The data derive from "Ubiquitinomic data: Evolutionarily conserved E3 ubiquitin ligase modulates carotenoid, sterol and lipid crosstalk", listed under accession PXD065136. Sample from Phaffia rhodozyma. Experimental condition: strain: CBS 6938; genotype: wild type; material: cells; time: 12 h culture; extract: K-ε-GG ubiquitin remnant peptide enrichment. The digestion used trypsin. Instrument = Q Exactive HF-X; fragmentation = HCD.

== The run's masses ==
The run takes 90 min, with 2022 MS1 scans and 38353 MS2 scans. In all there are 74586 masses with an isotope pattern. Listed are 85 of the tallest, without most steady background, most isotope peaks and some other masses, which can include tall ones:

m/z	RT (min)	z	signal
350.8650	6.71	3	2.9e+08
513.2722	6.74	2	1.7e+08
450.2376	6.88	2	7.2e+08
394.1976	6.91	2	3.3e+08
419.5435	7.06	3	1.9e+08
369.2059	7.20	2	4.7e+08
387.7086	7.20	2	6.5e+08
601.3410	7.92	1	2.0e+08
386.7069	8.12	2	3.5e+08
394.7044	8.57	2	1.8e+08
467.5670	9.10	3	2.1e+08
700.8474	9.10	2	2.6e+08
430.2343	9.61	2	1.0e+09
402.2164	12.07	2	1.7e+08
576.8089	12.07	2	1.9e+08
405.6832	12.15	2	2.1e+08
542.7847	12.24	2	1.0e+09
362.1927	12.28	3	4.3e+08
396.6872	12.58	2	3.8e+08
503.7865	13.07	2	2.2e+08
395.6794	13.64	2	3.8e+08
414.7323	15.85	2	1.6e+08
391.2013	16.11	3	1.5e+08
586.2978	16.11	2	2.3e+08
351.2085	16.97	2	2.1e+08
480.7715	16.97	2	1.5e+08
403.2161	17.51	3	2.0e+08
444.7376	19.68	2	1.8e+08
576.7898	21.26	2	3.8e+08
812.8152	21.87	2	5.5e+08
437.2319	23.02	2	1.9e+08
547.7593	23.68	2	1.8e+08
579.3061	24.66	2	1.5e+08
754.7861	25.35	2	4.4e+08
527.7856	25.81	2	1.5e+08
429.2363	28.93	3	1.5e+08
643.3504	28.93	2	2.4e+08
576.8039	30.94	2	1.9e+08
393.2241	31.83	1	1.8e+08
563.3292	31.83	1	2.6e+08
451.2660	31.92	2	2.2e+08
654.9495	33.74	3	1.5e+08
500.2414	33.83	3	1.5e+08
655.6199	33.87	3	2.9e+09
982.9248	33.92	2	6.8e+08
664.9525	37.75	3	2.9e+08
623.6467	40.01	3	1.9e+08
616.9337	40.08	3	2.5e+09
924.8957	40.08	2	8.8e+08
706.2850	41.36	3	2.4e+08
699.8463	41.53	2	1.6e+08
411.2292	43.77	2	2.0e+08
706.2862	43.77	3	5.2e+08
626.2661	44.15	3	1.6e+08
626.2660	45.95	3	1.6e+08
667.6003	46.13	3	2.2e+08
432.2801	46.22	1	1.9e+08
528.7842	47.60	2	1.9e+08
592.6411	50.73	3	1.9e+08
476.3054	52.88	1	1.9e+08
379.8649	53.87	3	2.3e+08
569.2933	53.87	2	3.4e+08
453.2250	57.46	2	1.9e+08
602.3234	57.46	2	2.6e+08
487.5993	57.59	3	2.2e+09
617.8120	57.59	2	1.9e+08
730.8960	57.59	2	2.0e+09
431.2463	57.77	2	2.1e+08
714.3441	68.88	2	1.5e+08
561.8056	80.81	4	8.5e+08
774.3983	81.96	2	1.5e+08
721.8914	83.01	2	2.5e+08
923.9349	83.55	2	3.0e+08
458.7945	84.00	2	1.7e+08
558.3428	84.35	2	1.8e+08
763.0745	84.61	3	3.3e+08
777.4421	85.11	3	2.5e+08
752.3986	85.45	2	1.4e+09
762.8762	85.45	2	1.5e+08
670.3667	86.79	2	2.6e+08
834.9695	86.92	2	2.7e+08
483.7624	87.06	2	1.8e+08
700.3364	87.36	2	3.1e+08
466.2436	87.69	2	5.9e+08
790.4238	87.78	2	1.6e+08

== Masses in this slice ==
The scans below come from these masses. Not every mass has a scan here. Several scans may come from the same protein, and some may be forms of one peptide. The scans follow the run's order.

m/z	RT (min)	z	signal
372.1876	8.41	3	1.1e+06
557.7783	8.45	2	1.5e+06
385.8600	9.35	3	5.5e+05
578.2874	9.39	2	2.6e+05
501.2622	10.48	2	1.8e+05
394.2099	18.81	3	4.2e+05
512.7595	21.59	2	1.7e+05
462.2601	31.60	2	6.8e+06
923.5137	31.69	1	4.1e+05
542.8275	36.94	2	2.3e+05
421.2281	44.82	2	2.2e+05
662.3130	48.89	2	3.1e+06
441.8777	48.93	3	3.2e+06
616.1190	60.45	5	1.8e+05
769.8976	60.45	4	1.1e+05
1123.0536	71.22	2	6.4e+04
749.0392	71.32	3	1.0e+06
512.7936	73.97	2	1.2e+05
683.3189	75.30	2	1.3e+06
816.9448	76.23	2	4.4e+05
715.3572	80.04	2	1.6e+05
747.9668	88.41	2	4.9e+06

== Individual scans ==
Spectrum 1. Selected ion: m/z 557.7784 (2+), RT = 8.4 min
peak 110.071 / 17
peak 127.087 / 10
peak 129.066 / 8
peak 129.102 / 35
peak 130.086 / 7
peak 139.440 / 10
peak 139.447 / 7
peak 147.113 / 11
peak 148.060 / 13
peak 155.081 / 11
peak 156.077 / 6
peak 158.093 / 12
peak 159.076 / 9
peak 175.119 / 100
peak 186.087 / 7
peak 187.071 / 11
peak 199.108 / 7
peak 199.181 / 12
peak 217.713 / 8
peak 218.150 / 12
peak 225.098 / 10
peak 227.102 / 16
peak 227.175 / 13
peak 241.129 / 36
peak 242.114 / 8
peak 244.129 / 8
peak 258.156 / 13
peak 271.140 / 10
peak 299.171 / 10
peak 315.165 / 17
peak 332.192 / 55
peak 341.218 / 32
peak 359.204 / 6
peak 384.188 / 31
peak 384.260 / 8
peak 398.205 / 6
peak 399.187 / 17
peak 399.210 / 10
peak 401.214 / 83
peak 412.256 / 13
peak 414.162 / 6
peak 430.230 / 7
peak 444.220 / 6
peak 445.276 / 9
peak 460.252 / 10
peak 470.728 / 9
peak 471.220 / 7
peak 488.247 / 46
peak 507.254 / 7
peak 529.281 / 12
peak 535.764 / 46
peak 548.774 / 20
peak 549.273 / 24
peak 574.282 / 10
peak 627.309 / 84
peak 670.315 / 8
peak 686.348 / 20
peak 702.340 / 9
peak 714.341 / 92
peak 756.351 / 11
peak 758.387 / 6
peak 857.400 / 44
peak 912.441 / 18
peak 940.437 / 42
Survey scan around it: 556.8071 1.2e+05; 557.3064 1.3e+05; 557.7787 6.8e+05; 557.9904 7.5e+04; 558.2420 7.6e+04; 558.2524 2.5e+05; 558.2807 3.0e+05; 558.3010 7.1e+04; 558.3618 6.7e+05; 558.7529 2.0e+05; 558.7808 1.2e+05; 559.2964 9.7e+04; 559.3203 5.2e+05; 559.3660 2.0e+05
Proposed peptide: TRTEPEPER
Assignment confidence: near certain, 99%
Peak annotations:
y1-17: 158.09
y1: 175.12
int. EP-28: 199.11
int. EP: 227.10
b2-17: 241.13
b2: 258.16
b3: 359.20
y3-17: 384.19
y3: 401.21
a4: 460.25
b4-17: 471.22
b4: 488.25
y8^2: 507.25
prec-18^2: 548.77
prec-18^2 isotope: 549.27
y5: 627.31
a6: 686.35
b6: 714.34
y6: 756.35
y7: 857.40
a8: 912.44
b8: 940.44

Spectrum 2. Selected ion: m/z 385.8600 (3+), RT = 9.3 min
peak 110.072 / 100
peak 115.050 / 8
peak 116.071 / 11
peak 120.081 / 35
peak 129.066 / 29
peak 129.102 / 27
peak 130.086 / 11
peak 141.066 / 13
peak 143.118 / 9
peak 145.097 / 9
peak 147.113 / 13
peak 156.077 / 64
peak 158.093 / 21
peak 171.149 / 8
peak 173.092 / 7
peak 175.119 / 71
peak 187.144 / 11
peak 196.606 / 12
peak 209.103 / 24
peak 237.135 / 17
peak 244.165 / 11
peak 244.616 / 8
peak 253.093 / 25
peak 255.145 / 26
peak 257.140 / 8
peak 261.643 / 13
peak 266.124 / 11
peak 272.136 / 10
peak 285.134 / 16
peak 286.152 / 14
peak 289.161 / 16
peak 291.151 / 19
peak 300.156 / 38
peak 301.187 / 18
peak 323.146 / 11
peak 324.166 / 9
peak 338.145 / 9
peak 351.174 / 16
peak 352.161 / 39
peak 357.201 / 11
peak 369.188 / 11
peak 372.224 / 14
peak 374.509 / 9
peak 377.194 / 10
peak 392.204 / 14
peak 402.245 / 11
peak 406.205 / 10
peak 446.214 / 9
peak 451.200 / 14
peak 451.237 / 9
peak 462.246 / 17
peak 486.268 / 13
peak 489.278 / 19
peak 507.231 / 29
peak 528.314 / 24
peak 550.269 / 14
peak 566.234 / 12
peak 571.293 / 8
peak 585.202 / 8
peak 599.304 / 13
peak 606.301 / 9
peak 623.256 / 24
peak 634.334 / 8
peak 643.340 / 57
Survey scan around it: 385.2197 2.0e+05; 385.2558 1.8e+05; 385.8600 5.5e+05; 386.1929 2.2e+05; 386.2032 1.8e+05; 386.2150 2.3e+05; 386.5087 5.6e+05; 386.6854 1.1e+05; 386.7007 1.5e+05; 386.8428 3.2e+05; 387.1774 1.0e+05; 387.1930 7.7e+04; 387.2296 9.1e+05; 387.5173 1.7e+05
Proposed peptide: NAHQVVDHVH
Assignment confidence: near certain, 99%
Peak annotations:
imm(H): 110.07
y1: 156.08
a2: 158.09
y3^2: 196.61
y2-18: 237.14
y2: 255.15
b3: 323.15
y8^3: 324.17
int. VDH: 352.16
y3: 392.20
b4: 451.20
y4: 507.23
b5: 550.27
y5: 606.30

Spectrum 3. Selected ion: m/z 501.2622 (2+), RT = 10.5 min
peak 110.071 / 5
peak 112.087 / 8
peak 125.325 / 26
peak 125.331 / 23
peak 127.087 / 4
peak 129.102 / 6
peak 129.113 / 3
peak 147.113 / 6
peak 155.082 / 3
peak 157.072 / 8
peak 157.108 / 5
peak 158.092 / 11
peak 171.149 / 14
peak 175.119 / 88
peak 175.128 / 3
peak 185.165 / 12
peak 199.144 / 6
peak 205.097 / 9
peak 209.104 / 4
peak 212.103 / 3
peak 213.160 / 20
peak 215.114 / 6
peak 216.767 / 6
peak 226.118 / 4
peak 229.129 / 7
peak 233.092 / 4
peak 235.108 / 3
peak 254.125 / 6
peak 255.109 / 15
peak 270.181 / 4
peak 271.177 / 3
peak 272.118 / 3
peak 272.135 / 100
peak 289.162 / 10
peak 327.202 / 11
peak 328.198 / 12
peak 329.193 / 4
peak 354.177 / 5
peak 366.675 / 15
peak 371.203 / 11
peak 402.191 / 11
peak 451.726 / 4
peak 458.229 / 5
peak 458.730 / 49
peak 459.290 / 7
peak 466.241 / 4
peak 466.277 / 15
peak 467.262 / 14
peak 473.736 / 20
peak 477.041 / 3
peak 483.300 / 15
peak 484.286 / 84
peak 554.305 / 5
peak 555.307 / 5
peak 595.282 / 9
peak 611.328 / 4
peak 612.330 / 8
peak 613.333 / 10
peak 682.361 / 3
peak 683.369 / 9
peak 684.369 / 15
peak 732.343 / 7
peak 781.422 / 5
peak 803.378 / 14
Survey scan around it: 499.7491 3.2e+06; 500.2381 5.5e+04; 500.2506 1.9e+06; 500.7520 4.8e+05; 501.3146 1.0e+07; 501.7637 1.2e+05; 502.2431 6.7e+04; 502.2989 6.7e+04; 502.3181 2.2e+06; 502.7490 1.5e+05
Proposed peptide: VVAHEYQR
Assignment confidence: very likely, 90%
Peak annotations:
imm(H): 110.07
imm(R-17): 112.09
imm(R): 129.11
y1-18: 157.11
y1-17: 158.09
a2: 171.15
y1: 175.12
b2: 199.14
b3: 270.18
y5^2: 366.68
y6^2: 402.19
y7^2: 451.73
y3: 466.24
y4: 595.28
y5: 732.34
y6: 803.38

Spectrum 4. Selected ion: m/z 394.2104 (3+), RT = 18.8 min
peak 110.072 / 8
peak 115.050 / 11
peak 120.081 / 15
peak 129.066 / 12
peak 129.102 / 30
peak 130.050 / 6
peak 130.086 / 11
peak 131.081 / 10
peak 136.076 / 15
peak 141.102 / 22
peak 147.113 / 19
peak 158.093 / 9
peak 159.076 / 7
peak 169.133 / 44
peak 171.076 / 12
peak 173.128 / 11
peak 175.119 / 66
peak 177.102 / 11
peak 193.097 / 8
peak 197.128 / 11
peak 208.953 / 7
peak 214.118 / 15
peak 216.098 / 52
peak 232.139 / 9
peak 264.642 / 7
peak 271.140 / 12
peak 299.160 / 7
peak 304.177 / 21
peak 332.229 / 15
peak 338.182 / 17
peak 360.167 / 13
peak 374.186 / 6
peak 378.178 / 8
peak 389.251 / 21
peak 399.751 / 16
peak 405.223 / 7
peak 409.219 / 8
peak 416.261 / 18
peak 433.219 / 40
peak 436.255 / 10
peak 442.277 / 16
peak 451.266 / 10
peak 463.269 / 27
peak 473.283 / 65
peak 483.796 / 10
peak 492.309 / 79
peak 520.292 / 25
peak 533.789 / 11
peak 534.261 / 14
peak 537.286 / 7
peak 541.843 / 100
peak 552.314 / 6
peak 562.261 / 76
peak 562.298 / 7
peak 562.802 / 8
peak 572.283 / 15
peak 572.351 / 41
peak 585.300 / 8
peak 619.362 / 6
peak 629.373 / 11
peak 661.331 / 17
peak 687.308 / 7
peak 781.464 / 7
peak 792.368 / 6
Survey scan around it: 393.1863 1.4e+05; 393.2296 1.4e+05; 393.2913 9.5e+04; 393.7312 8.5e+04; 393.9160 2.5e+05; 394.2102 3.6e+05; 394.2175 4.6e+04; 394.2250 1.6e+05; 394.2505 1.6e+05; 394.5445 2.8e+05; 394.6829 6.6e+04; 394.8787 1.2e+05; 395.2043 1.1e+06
Proposed peptide: RFEEVMK(+114.04)K
Assignment confidence: very likely, 95%
Peak annotations:
imm(F): 120.08
y1-18: 129.10
y1-17: 130.09
y1: 147.11
b2: 304.18
y2: 389.25
a3: 405.22
b3: 433.22
y3: 520.29
b4: 562.26
y4: 619.36
b5: 661.33
b6: 792.37

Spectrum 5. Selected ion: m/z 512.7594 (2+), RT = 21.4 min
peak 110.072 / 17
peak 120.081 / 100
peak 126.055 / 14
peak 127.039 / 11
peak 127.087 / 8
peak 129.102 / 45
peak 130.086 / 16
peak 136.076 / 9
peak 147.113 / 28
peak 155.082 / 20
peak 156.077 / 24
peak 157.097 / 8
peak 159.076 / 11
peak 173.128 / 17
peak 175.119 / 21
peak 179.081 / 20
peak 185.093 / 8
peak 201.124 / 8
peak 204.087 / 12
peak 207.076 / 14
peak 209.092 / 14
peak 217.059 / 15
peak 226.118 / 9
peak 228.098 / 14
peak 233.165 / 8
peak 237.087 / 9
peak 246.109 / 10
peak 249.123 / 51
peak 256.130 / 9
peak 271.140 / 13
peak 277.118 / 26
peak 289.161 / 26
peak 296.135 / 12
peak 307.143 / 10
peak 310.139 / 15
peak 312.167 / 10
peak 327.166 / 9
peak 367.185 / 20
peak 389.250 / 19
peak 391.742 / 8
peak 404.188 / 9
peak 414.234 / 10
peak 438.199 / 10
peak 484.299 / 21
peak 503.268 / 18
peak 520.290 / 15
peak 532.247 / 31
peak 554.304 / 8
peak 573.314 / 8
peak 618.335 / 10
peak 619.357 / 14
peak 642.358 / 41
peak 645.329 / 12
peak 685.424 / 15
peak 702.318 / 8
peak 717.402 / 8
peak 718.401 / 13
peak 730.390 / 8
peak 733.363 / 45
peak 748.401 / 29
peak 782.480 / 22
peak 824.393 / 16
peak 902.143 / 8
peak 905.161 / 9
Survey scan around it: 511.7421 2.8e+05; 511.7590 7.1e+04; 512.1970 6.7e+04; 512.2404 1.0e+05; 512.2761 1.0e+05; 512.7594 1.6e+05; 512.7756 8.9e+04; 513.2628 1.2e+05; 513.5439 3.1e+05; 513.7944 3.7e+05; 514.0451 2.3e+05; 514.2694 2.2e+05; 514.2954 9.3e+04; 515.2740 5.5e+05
Against scan 4, this peptide measures about 156.11 Da lighter. The peaks in common include scan 4's y1, y2, y3 and y4. Moved by the same mass: scan 4's b3 to 277.12 (b2 here).
Proposed peptide: FEEVMK(+114.04)K
Assignment confidence: near certain, 99%
Peak annotations:
imm(F): 120.08
y1-18: 129.10
y1-17: 130.09
y1: 147.11
a2: 249.12
b2: 277.12
y2: 389.25
y3-17: 503.27
y3: 520.29
y4: 619.36
y5-18: 730.39
y5: 748.40

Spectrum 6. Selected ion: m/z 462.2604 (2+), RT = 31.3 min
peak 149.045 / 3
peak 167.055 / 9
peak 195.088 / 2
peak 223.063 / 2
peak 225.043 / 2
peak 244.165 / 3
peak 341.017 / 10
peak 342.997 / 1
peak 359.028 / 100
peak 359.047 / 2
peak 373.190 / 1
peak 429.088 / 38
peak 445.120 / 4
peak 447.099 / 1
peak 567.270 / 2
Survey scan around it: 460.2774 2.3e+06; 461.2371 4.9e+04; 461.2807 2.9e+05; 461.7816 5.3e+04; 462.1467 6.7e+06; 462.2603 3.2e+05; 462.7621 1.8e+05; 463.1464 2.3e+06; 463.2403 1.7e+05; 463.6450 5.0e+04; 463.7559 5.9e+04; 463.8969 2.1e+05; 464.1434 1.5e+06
Proposed peptide: GHC(+57.02)LVIPK
Assignment confidence: very likely, 90%
Peak annotations:
b2: 195.09
y2: 244.17
b5: 567.27

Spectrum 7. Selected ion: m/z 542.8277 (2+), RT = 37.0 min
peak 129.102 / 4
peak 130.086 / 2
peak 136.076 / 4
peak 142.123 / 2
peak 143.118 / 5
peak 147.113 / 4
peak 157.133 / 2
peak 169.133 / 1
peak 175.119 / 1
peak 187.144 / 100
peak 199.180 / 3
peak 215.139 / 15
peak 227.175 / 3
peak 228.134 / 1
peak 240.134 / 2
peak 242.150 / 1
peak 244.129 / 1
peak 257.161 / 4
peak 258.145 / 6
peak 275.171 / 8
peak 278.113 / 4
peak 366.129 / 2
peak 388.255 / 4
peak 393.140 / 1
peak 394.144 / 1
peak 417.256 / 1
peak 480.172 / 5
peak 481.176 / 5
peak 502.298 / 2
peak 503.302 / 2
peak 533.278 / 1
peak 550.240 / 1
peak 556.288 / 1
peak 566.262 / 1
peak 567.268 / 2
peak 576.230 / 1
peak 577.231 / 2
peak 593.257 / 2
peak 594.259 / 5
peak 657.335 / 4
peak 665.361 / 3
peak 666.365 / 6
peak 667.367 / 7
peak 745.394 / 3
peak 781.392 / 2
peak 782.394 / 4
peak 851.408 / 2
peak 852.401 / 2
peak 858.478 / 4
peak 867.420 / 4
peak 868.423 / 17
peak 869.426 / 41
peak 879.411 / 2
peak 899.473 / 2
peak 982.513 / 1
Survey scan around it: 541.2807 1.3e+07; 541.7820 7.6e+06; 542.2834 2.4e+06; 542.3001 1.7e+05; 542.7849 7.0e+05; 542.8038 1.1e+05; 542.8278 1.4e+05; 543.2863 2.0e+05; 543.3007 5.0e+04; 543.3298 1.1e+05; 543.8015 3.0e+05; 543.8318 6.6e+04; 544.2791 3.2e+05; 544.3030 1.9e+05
Proposed peptide: ILLGGVDK(+114.04)R
Assignment confidence: very likely, 90%
Peak annotations:
y1: 175.12
a2: 199.18
b2: 227.18
y2: 417.26
y6: 745.39
y7: 858.48

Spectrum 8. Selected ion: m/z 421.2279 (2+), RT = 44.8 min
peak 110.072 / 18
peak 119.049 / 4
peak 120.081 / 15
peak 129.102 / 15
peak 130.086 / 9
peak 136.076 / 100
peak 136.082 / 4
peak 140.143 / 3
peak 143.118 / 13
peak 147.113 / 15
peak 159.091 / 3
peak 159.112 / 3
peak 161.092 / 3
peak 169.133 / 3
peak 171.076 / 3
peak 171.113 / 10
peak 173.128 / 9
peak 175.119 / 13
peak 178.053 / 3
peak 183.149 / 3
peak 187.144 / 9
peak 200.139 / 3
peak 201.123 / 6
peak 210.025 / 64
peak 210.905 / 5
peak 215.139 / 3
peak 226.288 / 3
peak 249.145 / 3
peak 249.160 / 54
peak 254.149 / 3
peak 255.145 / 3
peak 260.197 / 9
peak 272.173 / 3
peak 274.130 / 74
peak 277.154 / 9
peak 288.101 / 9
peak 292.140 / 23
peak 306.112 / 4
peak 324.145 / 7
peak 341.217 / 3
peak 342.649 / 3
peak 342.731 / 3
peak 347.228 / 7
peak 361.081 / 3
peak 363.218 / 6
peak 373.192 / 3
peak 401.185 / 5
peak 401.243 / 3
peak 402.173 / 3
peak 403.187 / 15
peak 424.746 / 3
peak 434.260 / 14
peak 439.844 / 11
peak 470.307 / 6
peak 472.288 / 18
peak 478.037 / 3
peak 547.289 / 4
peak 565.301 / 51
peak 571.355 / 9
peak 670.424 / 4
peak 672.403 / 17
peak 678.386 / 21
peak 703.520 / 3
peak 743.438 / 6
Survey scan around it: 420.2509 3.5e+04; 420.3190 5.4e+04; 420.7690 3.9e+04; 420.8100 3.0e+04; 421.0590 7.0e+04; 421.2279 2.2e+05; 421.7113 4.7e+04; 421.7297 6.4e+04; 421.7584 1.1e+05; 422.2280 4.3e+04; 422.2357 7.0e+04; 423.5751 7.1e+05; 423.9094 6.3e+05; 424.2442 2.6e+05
Proposed peptide: YLMSSIK
Assignment confidence: near certain, 99%
Peak annotations:
y1-18: 129.10
y1-17: 130.09
imm(Y): 136.08
y1: 147.11
a2: 249.16
y2: 260.20
b2: 277.15
int. MSS-18: 288.10
int. MSS: 306.11
y3: 347.23
y4: 434.26
y5-18: 547.29
y5: 565.30
y6: 678.39

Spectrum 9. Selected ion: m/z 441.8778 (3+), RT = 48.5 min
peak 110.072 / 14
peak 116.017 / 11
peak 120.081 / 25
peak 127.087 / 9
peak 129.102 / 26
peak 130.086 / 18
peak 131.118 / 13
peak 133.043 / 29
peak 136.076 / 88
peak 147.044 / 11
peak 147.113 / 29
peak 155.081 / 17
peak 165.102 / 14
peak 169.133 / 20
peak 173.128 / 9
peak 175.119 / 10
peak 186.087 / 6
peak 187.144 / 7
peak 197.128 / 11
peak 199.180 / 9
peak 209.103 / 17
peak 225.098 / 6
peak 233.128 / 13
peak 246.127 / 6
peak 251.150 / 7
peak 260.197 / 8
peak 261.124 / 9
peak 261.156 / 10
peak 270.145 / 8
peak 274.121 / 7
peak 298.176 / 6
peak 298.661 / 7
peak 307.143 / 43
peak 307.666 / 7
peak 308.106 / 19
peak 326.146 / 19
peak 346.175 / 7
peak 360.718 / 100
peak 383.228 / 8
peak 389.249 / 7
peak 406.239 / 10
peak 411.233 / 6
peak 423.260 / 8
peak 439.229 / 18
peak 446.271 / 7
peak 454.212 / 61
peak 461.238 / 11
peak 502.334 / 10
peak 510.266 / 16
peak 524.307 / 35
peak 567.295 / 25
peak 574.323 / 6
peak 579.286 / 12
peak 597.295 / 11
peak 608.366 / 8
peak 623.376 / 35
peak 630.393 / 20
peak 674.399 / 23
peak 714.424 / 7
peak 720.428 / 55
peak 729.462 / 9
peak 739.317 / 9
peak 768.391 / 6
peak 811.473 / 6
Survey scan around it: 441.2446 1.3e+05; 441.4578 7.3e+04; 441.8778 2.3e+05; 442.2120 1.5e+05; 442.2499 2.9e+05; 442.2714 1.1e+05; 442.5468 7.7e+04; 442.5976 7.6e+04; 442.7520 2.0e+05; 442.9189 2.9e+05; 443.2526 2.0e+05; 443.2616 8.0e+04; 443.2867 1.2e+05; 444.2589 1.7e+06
Proposed peptide: TSHLASC(+57.02)IFC(+57.02)K
Assignment confidence: near certain, 99%
Peak annotations:
imm(H): 110.07
imm(F): 120.08
y1-18: 129.10
y1-17: 130.09
imm(C(cam)): 133.04
y1: 147.11
y2: 307.14
b3: 326.15
a4: 411.23
b4: 439.23
y3: 454.21
b5: 510.27
y4: 567.30
b6-18: 579.29
b6: 597.30
b7-18: 739.32

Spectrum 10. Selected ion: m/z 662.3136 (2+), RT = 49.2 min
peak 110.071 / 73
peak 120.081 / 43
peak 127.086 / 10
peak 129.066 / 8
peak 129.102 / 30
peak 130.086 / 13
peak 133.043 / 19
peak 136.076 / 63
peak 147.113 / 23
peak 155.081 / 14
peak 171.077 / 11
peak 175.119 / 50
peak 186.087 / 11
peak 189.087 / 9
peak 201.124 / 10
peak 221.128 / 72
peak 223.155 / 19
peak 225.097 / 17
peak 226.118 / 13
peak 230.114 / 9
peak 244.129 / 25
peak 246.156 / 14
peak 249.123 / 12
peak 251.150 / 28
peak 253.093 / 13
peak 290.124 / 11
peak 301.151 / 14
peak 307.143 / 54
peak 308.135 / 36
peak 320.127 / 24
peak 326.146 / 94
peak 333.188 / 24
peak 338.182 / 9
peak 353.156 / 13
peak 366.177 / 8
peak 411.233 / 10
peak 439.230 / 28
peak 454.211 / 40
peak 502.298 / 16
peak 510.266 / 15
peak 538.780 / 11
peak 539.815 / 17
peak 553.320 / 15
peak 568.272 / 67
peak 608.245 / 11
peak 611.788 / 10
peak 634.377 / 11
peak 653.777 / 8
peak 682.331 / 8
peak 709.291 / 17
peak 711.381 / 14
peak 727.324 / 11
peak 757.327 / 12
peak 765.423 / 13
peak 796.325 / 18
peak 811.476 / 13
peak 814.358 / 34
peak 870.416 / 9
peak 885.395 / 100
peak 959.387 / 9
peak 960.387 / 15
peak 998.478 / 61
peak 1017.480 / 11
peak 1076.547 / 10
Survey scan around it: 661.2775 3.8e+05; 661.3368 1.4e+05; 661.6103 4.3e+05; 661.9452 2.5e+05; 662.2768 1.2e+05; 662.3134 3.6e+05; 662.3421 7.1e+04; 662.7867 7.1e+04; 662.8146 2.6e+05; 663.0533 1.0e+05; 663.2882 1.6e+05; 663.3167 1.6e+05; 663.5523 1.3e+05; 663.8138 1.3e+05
Same neutral mass as scan 9, in a different charge state. The peaks in common include that scan's b3, b4, b5, y1, y2 and y3.
Proposed peptide: TSHLASC(+57.02)IFC(+57.02)K
Assignment confidence: near certain, 99%
Peak annotations:
imm(H): 110.07
imm(F): 120.08
y1-18: 129.10
y1-17: 130.09
imm(C(cam)): 133.04
y1: 147.11
b2-18: 171.08
b2: 189.09
int. HL-28: 223.16
int. SH: 225.10
int. HL: 251.15
y2: 307.14
b3-18: 308.14
b3: 326.15
int. SHL: 338.18
a4: 411.23
b4: 439.23
y3: 454.21
b5: 510.27
y9^2: 568.27
y10^2: 611.79
y5: 727.32
b7: 757.33
y6: 814.36
b8: 870.42
y7: 885.40
y8: 998.48
b9: 1017.48
Further peaks fit a co-eluting peptide: TFSQHMYQYSTC(+57.02)DSAR [z=3] - y1 175.12, y2 246.16, b2 249.12, y3 333.19, y5 608.25, y6 709.29, y7 796.33, y8 959.39

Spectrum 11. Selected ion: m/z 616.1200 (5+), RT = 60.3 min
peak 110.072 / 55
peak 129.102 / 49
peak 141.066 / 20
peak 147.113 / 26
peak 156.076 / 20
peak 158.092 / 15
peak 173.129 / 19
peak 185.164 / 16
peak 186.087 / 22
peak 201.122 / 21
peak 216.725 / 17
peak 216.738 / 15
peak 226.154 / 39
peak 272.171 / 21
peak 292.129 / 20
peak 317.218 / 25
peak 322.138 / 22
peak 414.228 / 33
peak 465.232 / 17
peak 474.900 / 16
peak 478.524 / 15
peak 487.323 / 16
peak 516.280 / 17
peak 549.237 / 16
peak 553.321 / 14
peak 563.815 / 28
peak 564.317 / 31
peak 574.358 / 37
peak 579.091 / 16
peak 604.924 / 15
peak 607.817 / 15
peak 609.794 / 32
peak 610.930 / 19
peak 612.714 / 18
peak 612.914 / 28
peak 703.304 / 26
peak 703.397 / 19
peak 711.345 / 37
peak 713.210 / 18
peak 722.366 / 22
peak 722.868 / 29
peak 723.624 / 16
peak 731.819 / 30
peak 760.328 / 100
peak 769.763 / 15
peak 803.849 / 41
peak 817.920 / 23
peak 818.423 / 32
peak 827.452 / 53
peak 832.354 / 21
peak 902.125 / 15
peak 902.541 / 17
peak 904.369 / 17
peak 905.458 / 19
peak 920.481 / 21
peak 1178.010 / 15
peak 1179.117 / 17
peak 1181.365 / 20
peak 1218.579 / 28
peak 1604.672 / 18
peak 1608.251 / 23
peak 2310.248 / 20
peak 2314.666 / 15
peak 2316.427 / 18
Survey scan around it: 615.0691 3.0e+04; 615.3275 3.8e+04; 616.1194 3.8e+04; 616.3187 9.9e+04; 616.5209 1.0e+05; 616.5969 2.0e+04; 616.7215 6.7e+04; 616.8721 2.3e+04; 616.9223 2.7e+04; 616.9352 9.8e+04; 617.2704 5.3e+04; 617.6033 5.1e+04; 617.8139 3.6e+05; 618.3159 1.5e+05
Proposed peptide: NAHQVVDHVHFHVIPKPSESDESGLGIK
Assignment confidence: very likely, 90%
Peak annotations:
imm(H): 110.07
y1-18: 129.10
y1: 147.11
a2: 158.09
b2: 186.09
y3: 317.22
y5: 487.32
y6: 574.36
y12^2: 609.79
prec-17^5: 612.71
prec-17^5 isotope: 612.91
y7: 703.40
b12^2: 711.35
y14^2: 722.37
y14^2 isotope: 722.87
y8: 818.42
y9: 905.46
y12: 1218.58

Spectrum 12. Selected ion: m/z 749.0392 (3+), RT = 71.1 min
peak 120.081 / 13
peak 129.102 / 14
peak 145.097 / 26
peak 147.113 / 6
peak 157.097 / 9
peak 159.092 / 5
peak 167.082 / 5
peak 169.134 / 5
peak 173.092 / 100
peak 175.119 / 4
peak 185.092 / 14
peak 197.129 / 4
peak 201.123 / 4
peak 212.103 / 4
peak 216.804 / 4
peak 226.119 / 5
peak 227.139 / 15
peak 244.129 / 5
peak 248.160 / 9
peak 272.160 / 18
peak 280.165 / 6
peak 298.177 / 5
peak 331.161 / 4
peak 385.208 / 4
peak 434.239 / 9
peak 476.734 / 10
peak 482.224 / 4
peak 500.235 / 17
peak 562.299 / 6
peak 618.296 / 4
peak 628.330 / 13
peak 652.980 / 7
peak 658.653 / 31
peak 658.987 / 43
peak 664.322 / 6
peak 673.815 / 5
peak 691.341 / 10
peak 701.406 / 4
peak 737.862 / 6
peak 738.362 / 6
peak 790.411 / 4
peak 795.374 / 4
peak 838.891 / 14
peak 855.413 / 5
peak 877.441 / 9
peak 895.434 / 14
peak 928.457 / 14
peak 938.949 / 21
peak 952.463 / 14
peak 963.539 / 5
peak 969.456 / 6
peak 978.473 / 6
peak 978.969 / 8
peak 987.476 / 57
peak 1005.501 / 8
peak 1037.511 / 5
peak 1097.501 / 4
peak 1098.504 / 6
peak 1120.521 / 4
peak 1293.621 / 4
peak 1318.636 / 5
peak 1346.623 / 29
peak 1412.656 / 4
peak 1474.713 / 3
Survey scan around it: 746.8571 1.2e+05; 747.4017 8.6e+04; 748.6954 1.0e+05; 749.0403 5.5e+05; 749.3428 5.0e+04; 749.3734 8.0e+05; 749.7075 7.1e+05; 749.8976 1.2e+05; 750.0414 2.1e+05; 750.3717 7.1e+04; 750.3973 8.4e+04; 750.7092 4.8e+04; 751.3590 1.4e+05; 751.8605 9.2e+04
Proposed peptide: TAVPSLSDKPEDQSVEQWTK
Assignment confidence: near certain, 99%
Peak annotations:
y1-18: 129.10
a2: 145.10
y1: 147.11
int. PS-28: 157.10
imm(W): 159.09
int. PS-18: 167.08
int. VP-28: 169.13
b2: 173.09
int. PS: 185.09
int. VP: 197.13
int. SL: 201.12
int. DK: 244.13
y2: 248.16
b3: 272.16
int. PSL-18: 280.17
int. PSL: 298.18
int. SDK: 331.16
int. PSLS: 385.21
y3: 434.24
int. PSLSD: 500.24
y4: 562.30
int. PSLSDK: 628.33
y17^3: 658.65
y17^3 isotope: 658.99
y11^2: 673.82
y5: 691.34
y12^2: 737.86
y12^2 isotope: 738.36
y6: 790.41
y13^2: 795.37
y14^2: 838.89
y7: 877.44
y15^2: 895.43
y16^2: 938.95
y17-18^2: 978.47
y17-17^2: 978.97
y17^2: 987.48
y8: 1005.50
y9: 1120.52
y11: 1346.62
y12: 1474.71

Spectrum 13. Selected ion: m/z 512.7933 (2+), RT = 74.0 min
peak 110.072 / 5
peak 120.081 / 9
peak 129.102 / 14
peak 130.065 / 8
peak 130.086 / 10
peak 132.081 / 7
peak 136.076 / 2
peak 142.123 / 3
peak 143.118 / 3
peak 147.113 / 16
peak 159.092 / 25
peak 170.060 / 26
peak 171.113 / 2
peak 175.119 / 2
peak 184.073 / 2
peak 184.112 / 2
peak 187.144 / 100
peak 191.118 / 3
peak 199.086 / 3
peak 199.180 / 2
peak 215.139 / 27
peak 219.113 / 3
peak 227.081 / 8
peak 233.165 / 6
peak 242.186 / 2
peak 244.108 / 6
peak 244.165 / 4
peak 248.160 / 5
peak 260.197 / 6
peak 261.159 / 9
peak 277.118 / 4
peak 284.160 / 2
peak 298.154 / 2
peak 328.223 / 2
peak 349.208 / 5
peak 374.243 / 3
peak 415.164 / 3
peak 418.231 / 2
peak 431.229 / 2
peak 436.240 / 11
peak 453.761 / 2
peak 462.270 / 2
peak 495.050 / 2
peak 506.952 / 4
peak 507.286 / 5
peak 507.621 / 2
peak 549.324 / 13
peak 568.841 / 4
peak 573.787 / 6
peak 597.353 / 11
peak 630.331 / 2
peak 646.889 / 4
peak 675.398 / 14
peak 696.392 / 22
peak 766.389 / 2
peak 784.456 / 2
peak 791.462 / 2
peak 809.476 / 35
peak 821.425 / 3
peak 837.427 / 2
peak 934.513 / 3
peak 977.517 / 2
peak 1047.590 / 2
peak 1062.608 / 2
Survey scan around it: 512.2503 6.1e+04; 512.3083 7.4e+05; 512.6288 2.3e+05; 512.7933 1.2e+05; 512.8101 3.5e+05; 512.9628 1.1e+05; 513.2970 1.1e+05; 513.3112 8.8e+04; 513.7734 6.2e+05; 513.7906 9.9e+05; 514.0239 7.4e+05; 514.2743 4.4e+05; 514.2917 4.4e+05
Proposed peptide: unassigned
Some peaks fit a peptide that may have been co-isolated: TIIFLSTTK [z=2] - y1 147.11, b2 215.14, y2 248.16, b3 328.22, y3 349.21, y4 436.24, y5 549.32, y6 696.39, y7 809.48

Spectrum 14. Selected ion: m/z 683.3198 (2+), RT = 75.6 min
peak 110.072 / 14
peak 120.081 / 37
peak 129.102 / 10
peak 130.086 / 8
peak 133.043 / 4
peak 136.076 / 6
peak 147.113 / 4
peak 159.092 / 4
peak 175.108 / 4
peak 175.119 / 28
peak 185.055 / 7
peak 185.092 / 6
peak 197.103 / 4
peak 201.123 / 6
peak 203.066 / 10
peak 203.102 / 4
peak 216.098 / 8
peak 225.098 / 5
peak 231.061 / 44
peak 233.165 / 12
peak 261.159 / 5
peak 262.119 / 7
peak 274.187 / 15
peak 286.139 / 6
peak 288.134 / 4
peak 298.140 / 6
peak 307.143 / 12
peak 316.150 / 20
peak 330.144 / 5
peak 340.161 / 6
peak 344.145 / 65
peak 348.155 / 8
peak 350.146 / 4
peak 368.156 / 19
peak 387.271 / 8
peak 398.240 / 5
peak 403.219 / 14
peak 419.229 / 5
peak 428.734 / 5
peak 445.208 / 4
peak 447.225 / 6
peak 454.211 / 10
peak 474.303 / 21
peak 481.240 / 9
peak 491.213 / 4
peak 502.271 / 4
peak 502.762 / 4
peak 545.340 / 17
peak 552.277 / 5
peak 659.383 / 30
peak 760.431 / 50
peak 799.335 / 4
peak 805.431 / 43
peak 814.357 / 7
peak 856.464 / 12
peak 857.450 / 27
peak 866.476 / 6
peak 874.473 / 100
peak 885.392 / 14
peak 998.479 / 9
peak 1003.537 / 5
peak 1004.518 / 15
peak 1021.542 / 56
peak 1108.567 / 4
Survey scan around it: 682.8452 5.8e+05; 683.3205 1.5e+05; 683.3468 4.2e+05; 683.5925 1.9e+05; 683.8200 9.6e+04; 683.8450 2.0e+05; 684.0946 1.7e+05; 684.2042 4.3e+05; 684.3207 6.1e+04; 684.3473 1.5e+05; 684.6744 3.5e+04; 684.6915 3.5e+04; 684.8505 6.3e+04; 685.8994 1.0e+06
Compared with scan 10, the neutral mass is about 42.01 Da heavier. Shared peaks include that scan's y1, y2, y3, y6, y7 and y8. Moved by the same mass: that scan's b3 to 368.16, b4 to 481.24, b5 to 552.28, b7 to 799.34.
Proposed peptide: (+42.01)-TSHLASC(+57.02)IFC(+57.02)K
Assignment confidence: near certain, 99%
Peak annotations:
imm(H): 110.07
imm(F): 120.08
y1-18: 129.10
y1-17: 130.09
imm(C(cam)): 133.04
y1: 147.11
a2: 203.10
y2: 307.14
a3: 340.16
b3-18: 350.15
b3: 368.16
y3: 454.21
b4: 481.24
b5: 552.28
b7: 799.34
y6: 814.36
y7: 885.39
y8: 998.48
Further peaks fit a co-eluting peptide: DDLFNTNASIVR [z=2] - y1 175.12, b2 231.06, y2 274.19, b3 344.15, y3 387.27, y4 474.30, b4 491.21, y5 545.34, y6 659.38, y7 760.43, y8 874.47, y9 1021.54

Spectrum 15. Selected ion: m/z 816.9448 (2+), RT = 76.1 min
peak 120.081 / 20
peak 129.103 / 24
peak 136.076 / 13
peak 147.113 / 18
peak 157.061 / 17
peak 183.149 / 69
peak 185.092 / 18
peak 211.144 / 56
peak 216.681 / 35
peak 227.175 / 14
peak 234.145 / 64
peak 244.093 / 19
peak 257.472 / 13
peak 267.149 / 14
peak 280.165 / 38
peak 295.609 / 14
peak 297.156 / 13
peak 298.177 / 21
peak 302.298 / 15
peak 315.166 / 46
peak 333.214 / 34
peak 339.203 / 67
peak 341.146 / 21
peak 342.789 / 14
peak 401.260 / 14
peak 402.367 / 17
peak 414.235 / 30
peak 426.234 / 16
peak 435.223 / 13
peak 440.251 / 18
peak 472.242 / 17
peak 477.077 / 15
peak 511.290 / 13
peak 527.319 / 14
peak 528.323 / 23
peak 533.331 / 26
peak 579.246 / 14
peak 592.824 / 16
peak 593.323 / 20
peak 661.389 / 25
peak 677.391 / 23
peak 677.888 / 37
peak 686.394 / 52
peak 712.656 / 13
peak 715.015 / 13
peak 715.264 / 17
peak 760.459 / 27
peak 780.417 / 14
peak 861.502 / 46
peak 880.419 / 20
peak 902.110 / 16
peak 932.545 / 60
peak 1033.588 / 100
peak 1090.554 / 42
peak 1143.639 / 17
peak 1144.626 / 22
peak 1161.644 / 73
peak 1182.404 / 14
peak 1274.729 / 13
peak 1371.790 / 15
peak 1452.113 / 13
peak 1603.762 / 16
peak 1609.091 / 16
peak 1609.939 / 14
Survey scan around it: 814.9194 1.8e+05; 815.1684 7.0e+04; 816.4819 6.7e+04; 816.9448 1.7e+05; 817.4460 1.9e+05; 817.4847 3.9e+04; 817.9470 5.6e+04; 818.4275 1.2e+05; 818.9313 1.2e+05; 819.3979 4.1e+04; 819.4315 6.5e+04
Proposed peptide: SSSPLQTATVQSLVSK
Assignment confidence: near certain, 99%
Peak annotations:
y1-18: 129.10
y1: 147.11
b2-18: 157.06
int. PL-28: 183.15
int. SP: 185.09
int. PL: 211.14
y2: 234.15
b3-18: 244.09
int. SPL-18: 280.17
int. VQS-18: 297.16
int. SPL: 298.18
int. VQS: 315.17
y3: 333.21
int. PLQ: 339.20
b4-18: 341.15
int. LQTA: 414.24
int. SPLQ: 426.23
int. PLQT: 440.25
b5: 472.24
int. PLQTA: 511.29
y5: 533.33
y6: 661.39
y13-18^2: 677.39
y13-17^2: 677.89
y13^2: 686.39
y7: 760.46
y8: 861.50
y9: 932.55
y10: 1033.59
y11-18: 1143.64
y11-17: 1144.63
y11: 1161.64
y12: 1274.73
y13: 1371.79

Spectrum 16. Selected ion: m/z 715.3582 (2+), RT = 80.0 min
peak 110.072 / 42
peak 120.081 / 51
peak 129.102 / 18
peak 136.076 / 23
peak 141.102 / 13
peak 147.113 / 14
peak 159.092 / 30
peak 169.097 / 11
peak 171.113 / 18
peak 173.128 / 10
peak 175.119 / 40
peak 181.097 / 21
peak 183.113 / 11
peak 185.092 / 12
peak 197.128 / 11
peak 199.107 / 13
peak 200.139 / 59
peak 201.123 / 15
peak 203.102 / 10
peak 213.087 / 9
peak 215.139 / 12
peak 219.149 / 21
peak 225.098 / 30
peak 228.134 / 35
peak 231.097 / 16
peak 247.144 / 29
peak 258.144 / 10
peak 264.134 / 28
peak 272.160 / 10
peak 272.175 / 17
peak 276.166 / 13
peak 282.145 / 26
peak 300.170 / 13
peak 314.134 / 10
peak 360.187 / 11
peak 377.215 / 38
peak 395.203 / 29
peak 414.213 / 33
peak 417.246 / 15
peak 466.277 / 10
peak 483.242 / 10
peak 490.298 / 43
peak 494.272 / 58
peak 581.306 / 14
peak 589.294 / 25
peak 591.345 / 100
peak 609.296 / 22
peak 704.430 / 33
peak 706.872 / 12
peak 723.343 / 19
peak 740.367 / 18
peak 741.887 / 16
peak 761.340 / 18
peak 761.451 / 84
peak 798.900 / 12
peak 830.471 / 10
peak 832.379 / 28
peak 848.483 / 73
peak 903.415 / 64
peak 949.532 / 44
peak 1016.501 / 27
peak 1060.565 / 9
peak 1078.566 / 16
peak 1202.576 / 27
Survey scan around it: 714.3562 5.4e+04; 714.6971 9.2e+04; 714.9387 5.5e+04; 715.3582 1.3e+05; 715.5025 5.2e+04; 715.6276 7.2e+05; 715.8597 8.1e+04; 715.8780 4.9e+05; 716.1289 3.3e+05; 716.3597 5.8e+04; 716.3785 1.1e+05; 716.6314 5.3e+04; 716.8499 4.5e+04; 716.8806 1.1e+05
Proposed peptide: NIWIAAGDGDLER
Assignment confidence: near certain, 99%
Peak annotations:
imm(W): 159.09
y1: 175.12
a2: 200.14
b2: 228.13
b3: 414.21
y3: 417.25
b5-17: 581.31
y5: 589.29
y7: 761.34
y8: 832.38
y9: 903.42
y10: 1016.50
y11: 1202.58

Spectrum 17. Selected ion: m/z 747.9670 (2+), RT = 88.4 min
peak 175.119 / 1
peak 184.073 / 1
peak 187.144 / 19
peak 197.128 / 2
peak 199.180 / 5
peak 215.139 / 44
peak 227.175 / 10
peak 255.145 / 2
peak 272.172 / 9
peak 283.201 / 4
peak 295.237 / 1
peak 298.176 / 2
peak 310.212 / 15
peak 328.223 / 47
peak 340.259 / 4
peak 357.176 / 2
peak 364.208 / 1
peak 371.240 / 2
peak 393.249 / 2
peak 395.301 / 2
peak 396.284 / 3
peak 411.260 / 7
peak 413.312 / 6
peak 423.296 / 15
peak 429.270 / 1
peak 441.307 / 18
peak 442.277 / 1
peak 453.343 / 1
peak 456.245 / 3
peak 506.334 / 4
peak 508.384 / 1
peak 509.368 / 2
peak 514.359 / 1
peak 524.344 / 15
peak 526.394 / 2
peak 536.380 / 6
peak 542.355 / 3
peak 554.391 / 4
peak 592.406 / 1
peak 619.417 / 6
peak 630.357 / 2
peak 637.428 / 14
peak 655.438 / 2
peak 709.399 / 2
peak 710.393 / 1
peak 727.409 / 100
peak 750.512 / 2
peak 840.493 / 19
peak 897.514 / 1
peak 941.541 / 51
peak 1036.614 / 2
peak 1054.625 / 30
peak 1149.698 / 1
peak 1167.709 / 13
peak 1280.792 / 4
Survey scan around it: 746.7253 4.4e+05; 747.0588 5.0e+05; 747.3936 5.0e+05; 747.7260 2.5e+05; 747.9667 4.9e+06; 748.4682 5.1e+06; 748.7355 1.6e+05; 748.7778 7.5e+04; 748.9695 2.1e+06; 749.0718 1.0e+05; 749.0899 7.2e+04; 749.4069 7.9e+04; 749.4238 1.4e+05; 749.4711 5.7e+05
Proposed peptide: TLLLLTIPSTAVPR
Assignment confidence: near certain, 99%
Peak annotations:
y1: 175.12
a2: 187.14
b2-18: 197.13
int. LL-28: 199.18
b2: 215.14
int. LL: 227.18
y2-17: 255.15
y2: 272.17
int. IPS: 298.18
b3-18: 310.21
b3: 328.22
int. LLL: 340.26
int. PSTA: 357.18
y7^2: 364.21
y3: 371.24
a4: 413.31
b4-18: 423.30
b4: 441.31
y4: 442.28
int. LLLL: 453.34
int. PSTAV: 456.25
a5: 526.39
b5-18: 536.38
b5: 554.39
y6: 630.36
b6-18: 637.43
b6: 655.44
y7-18: 709.40
y7: 727.41
b7-18: 750.51
y8: 840.49
y9: 941.54
y10-18: 1036.61
y10: 1054.63
y11-18: 1149.70
y11: 1167.71
y12: 1280.79

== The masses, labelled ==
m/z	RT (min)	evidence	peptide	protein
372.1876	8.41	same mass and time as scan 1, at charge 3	TRTEPEPER	FOG: Ankyrin repeat (A0A0F7SR73)
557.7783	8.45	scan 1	TRTEPEPER	FOG: Ankyrin repeat (A0A0F7SR73)
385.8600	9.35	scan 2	NAHQVVDHVH	Hit family protein 1 (A0A0F7SL95)
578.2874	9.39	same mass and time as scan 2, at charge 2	NAHQVVDHVH	Hit family protein 1 (A0A0F7SL95)
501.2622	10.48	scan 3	VVAHEYQR	Manganese/iron superoxide dismutase, C-terminal (A0A0F7SGF9)
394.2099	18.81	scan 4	RFEEVMK(+114.04)K	FOG: Ankyrin repeat (A0A0F7SR73)
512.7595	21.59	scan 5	FEEVMK(+114.04)K	FOG: Ankyrin repeat (A0A0F7SR73)
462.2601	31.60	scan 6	GHC(+57.02)LVIPK	Hit family protein 1 (A0A0F7SL95)
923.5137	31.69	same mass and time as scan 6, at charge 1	GHC(+57.02)LVIPK	Hit family protein 1 (A0A0F7SL95)
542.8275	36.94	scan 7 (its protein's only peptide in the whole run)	ILLGGVDK(+114.04)R	von Willebrand factor, type A (A0A0F7SF96) (rests on one peptide)
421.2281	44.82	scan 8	YLMSSIK	Manganese/iron superoxide dismutase, C-terminal (A0A0F7SGF9)
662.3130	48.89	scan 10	TSHLASC(+57.02)IFC(+57.02)K	Hit family protein 1 (A0A0F7SL95)
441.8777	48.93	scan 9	TSHLASC(+57.02)IFC(+57.02)K	Hit family protein 1 (A0A0F7SL95)
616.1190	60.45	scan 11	NAHQVVDHVHFHVIPKPSESDESGLGIK	Hit family protein 1 (A0A0F7SL95)
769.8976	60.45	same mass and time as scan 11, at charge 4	NAHQVVDHVHFHVIPKPSESDESGLGIK	Hit family protein 1 (A0A0F7SL95)
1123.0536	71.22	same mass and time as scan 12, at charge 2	TAVPSLSDKPEDQSVEQWTK	Manganese/iron superoxide dismutase, C-terminal (A0A0F7SGF9)
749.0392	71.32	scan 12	TAVPSLSDKPEDQSVEQWTK	Manganese/iron superoxide dismutase, C-terminal (A0A0F7SGF9)
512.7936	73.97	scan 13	unknown	-
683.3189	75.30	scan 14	(+42.01)-TSHLASC(+57.02)IFC(+57.02)K	Hit family protein 1 (A0A0F7SL95)
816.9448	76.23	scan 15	SSSPLQTATVQSLVSK	Manganese/iron superoxide dismutase, C-terminal (A0A0F7SGF9)
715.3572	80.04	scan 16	NIWIAAGDGDLER	FOG: Ankyrin repeat (A0A0F7SR73)
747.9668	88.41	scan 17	TLLLLTIPSTAVPR	FOG: Ankyrin repeat (A0A0F7SR73)

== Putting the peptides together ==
- Scans 1, 4, 5, 16 and 17: 5 peptides of FOG: Ankyrin repeat (A0A0F7SR73, Phaffia rhodozyma). These scans cover residues 10-22, 124-137, 196-203 and 263-271 of its 271 residues.
- Scans 2, 6, 9, 10, 11 and 14: 4 peptides of Hit family protein 1 (A0A0F7SL95, Phaffia rhodozyma). These scans cover residues 2-12, 41-48 and 90-117 of its 142 residues.
- Scans 3, 8, 12 and 15: 4 peptides of Manganese/iron superoxide dismutase, C-terminal (A0A0F7SGF9, Phaffia rhodozyma). These scans cover residues 94-108 and 114-149 of its 418 residues.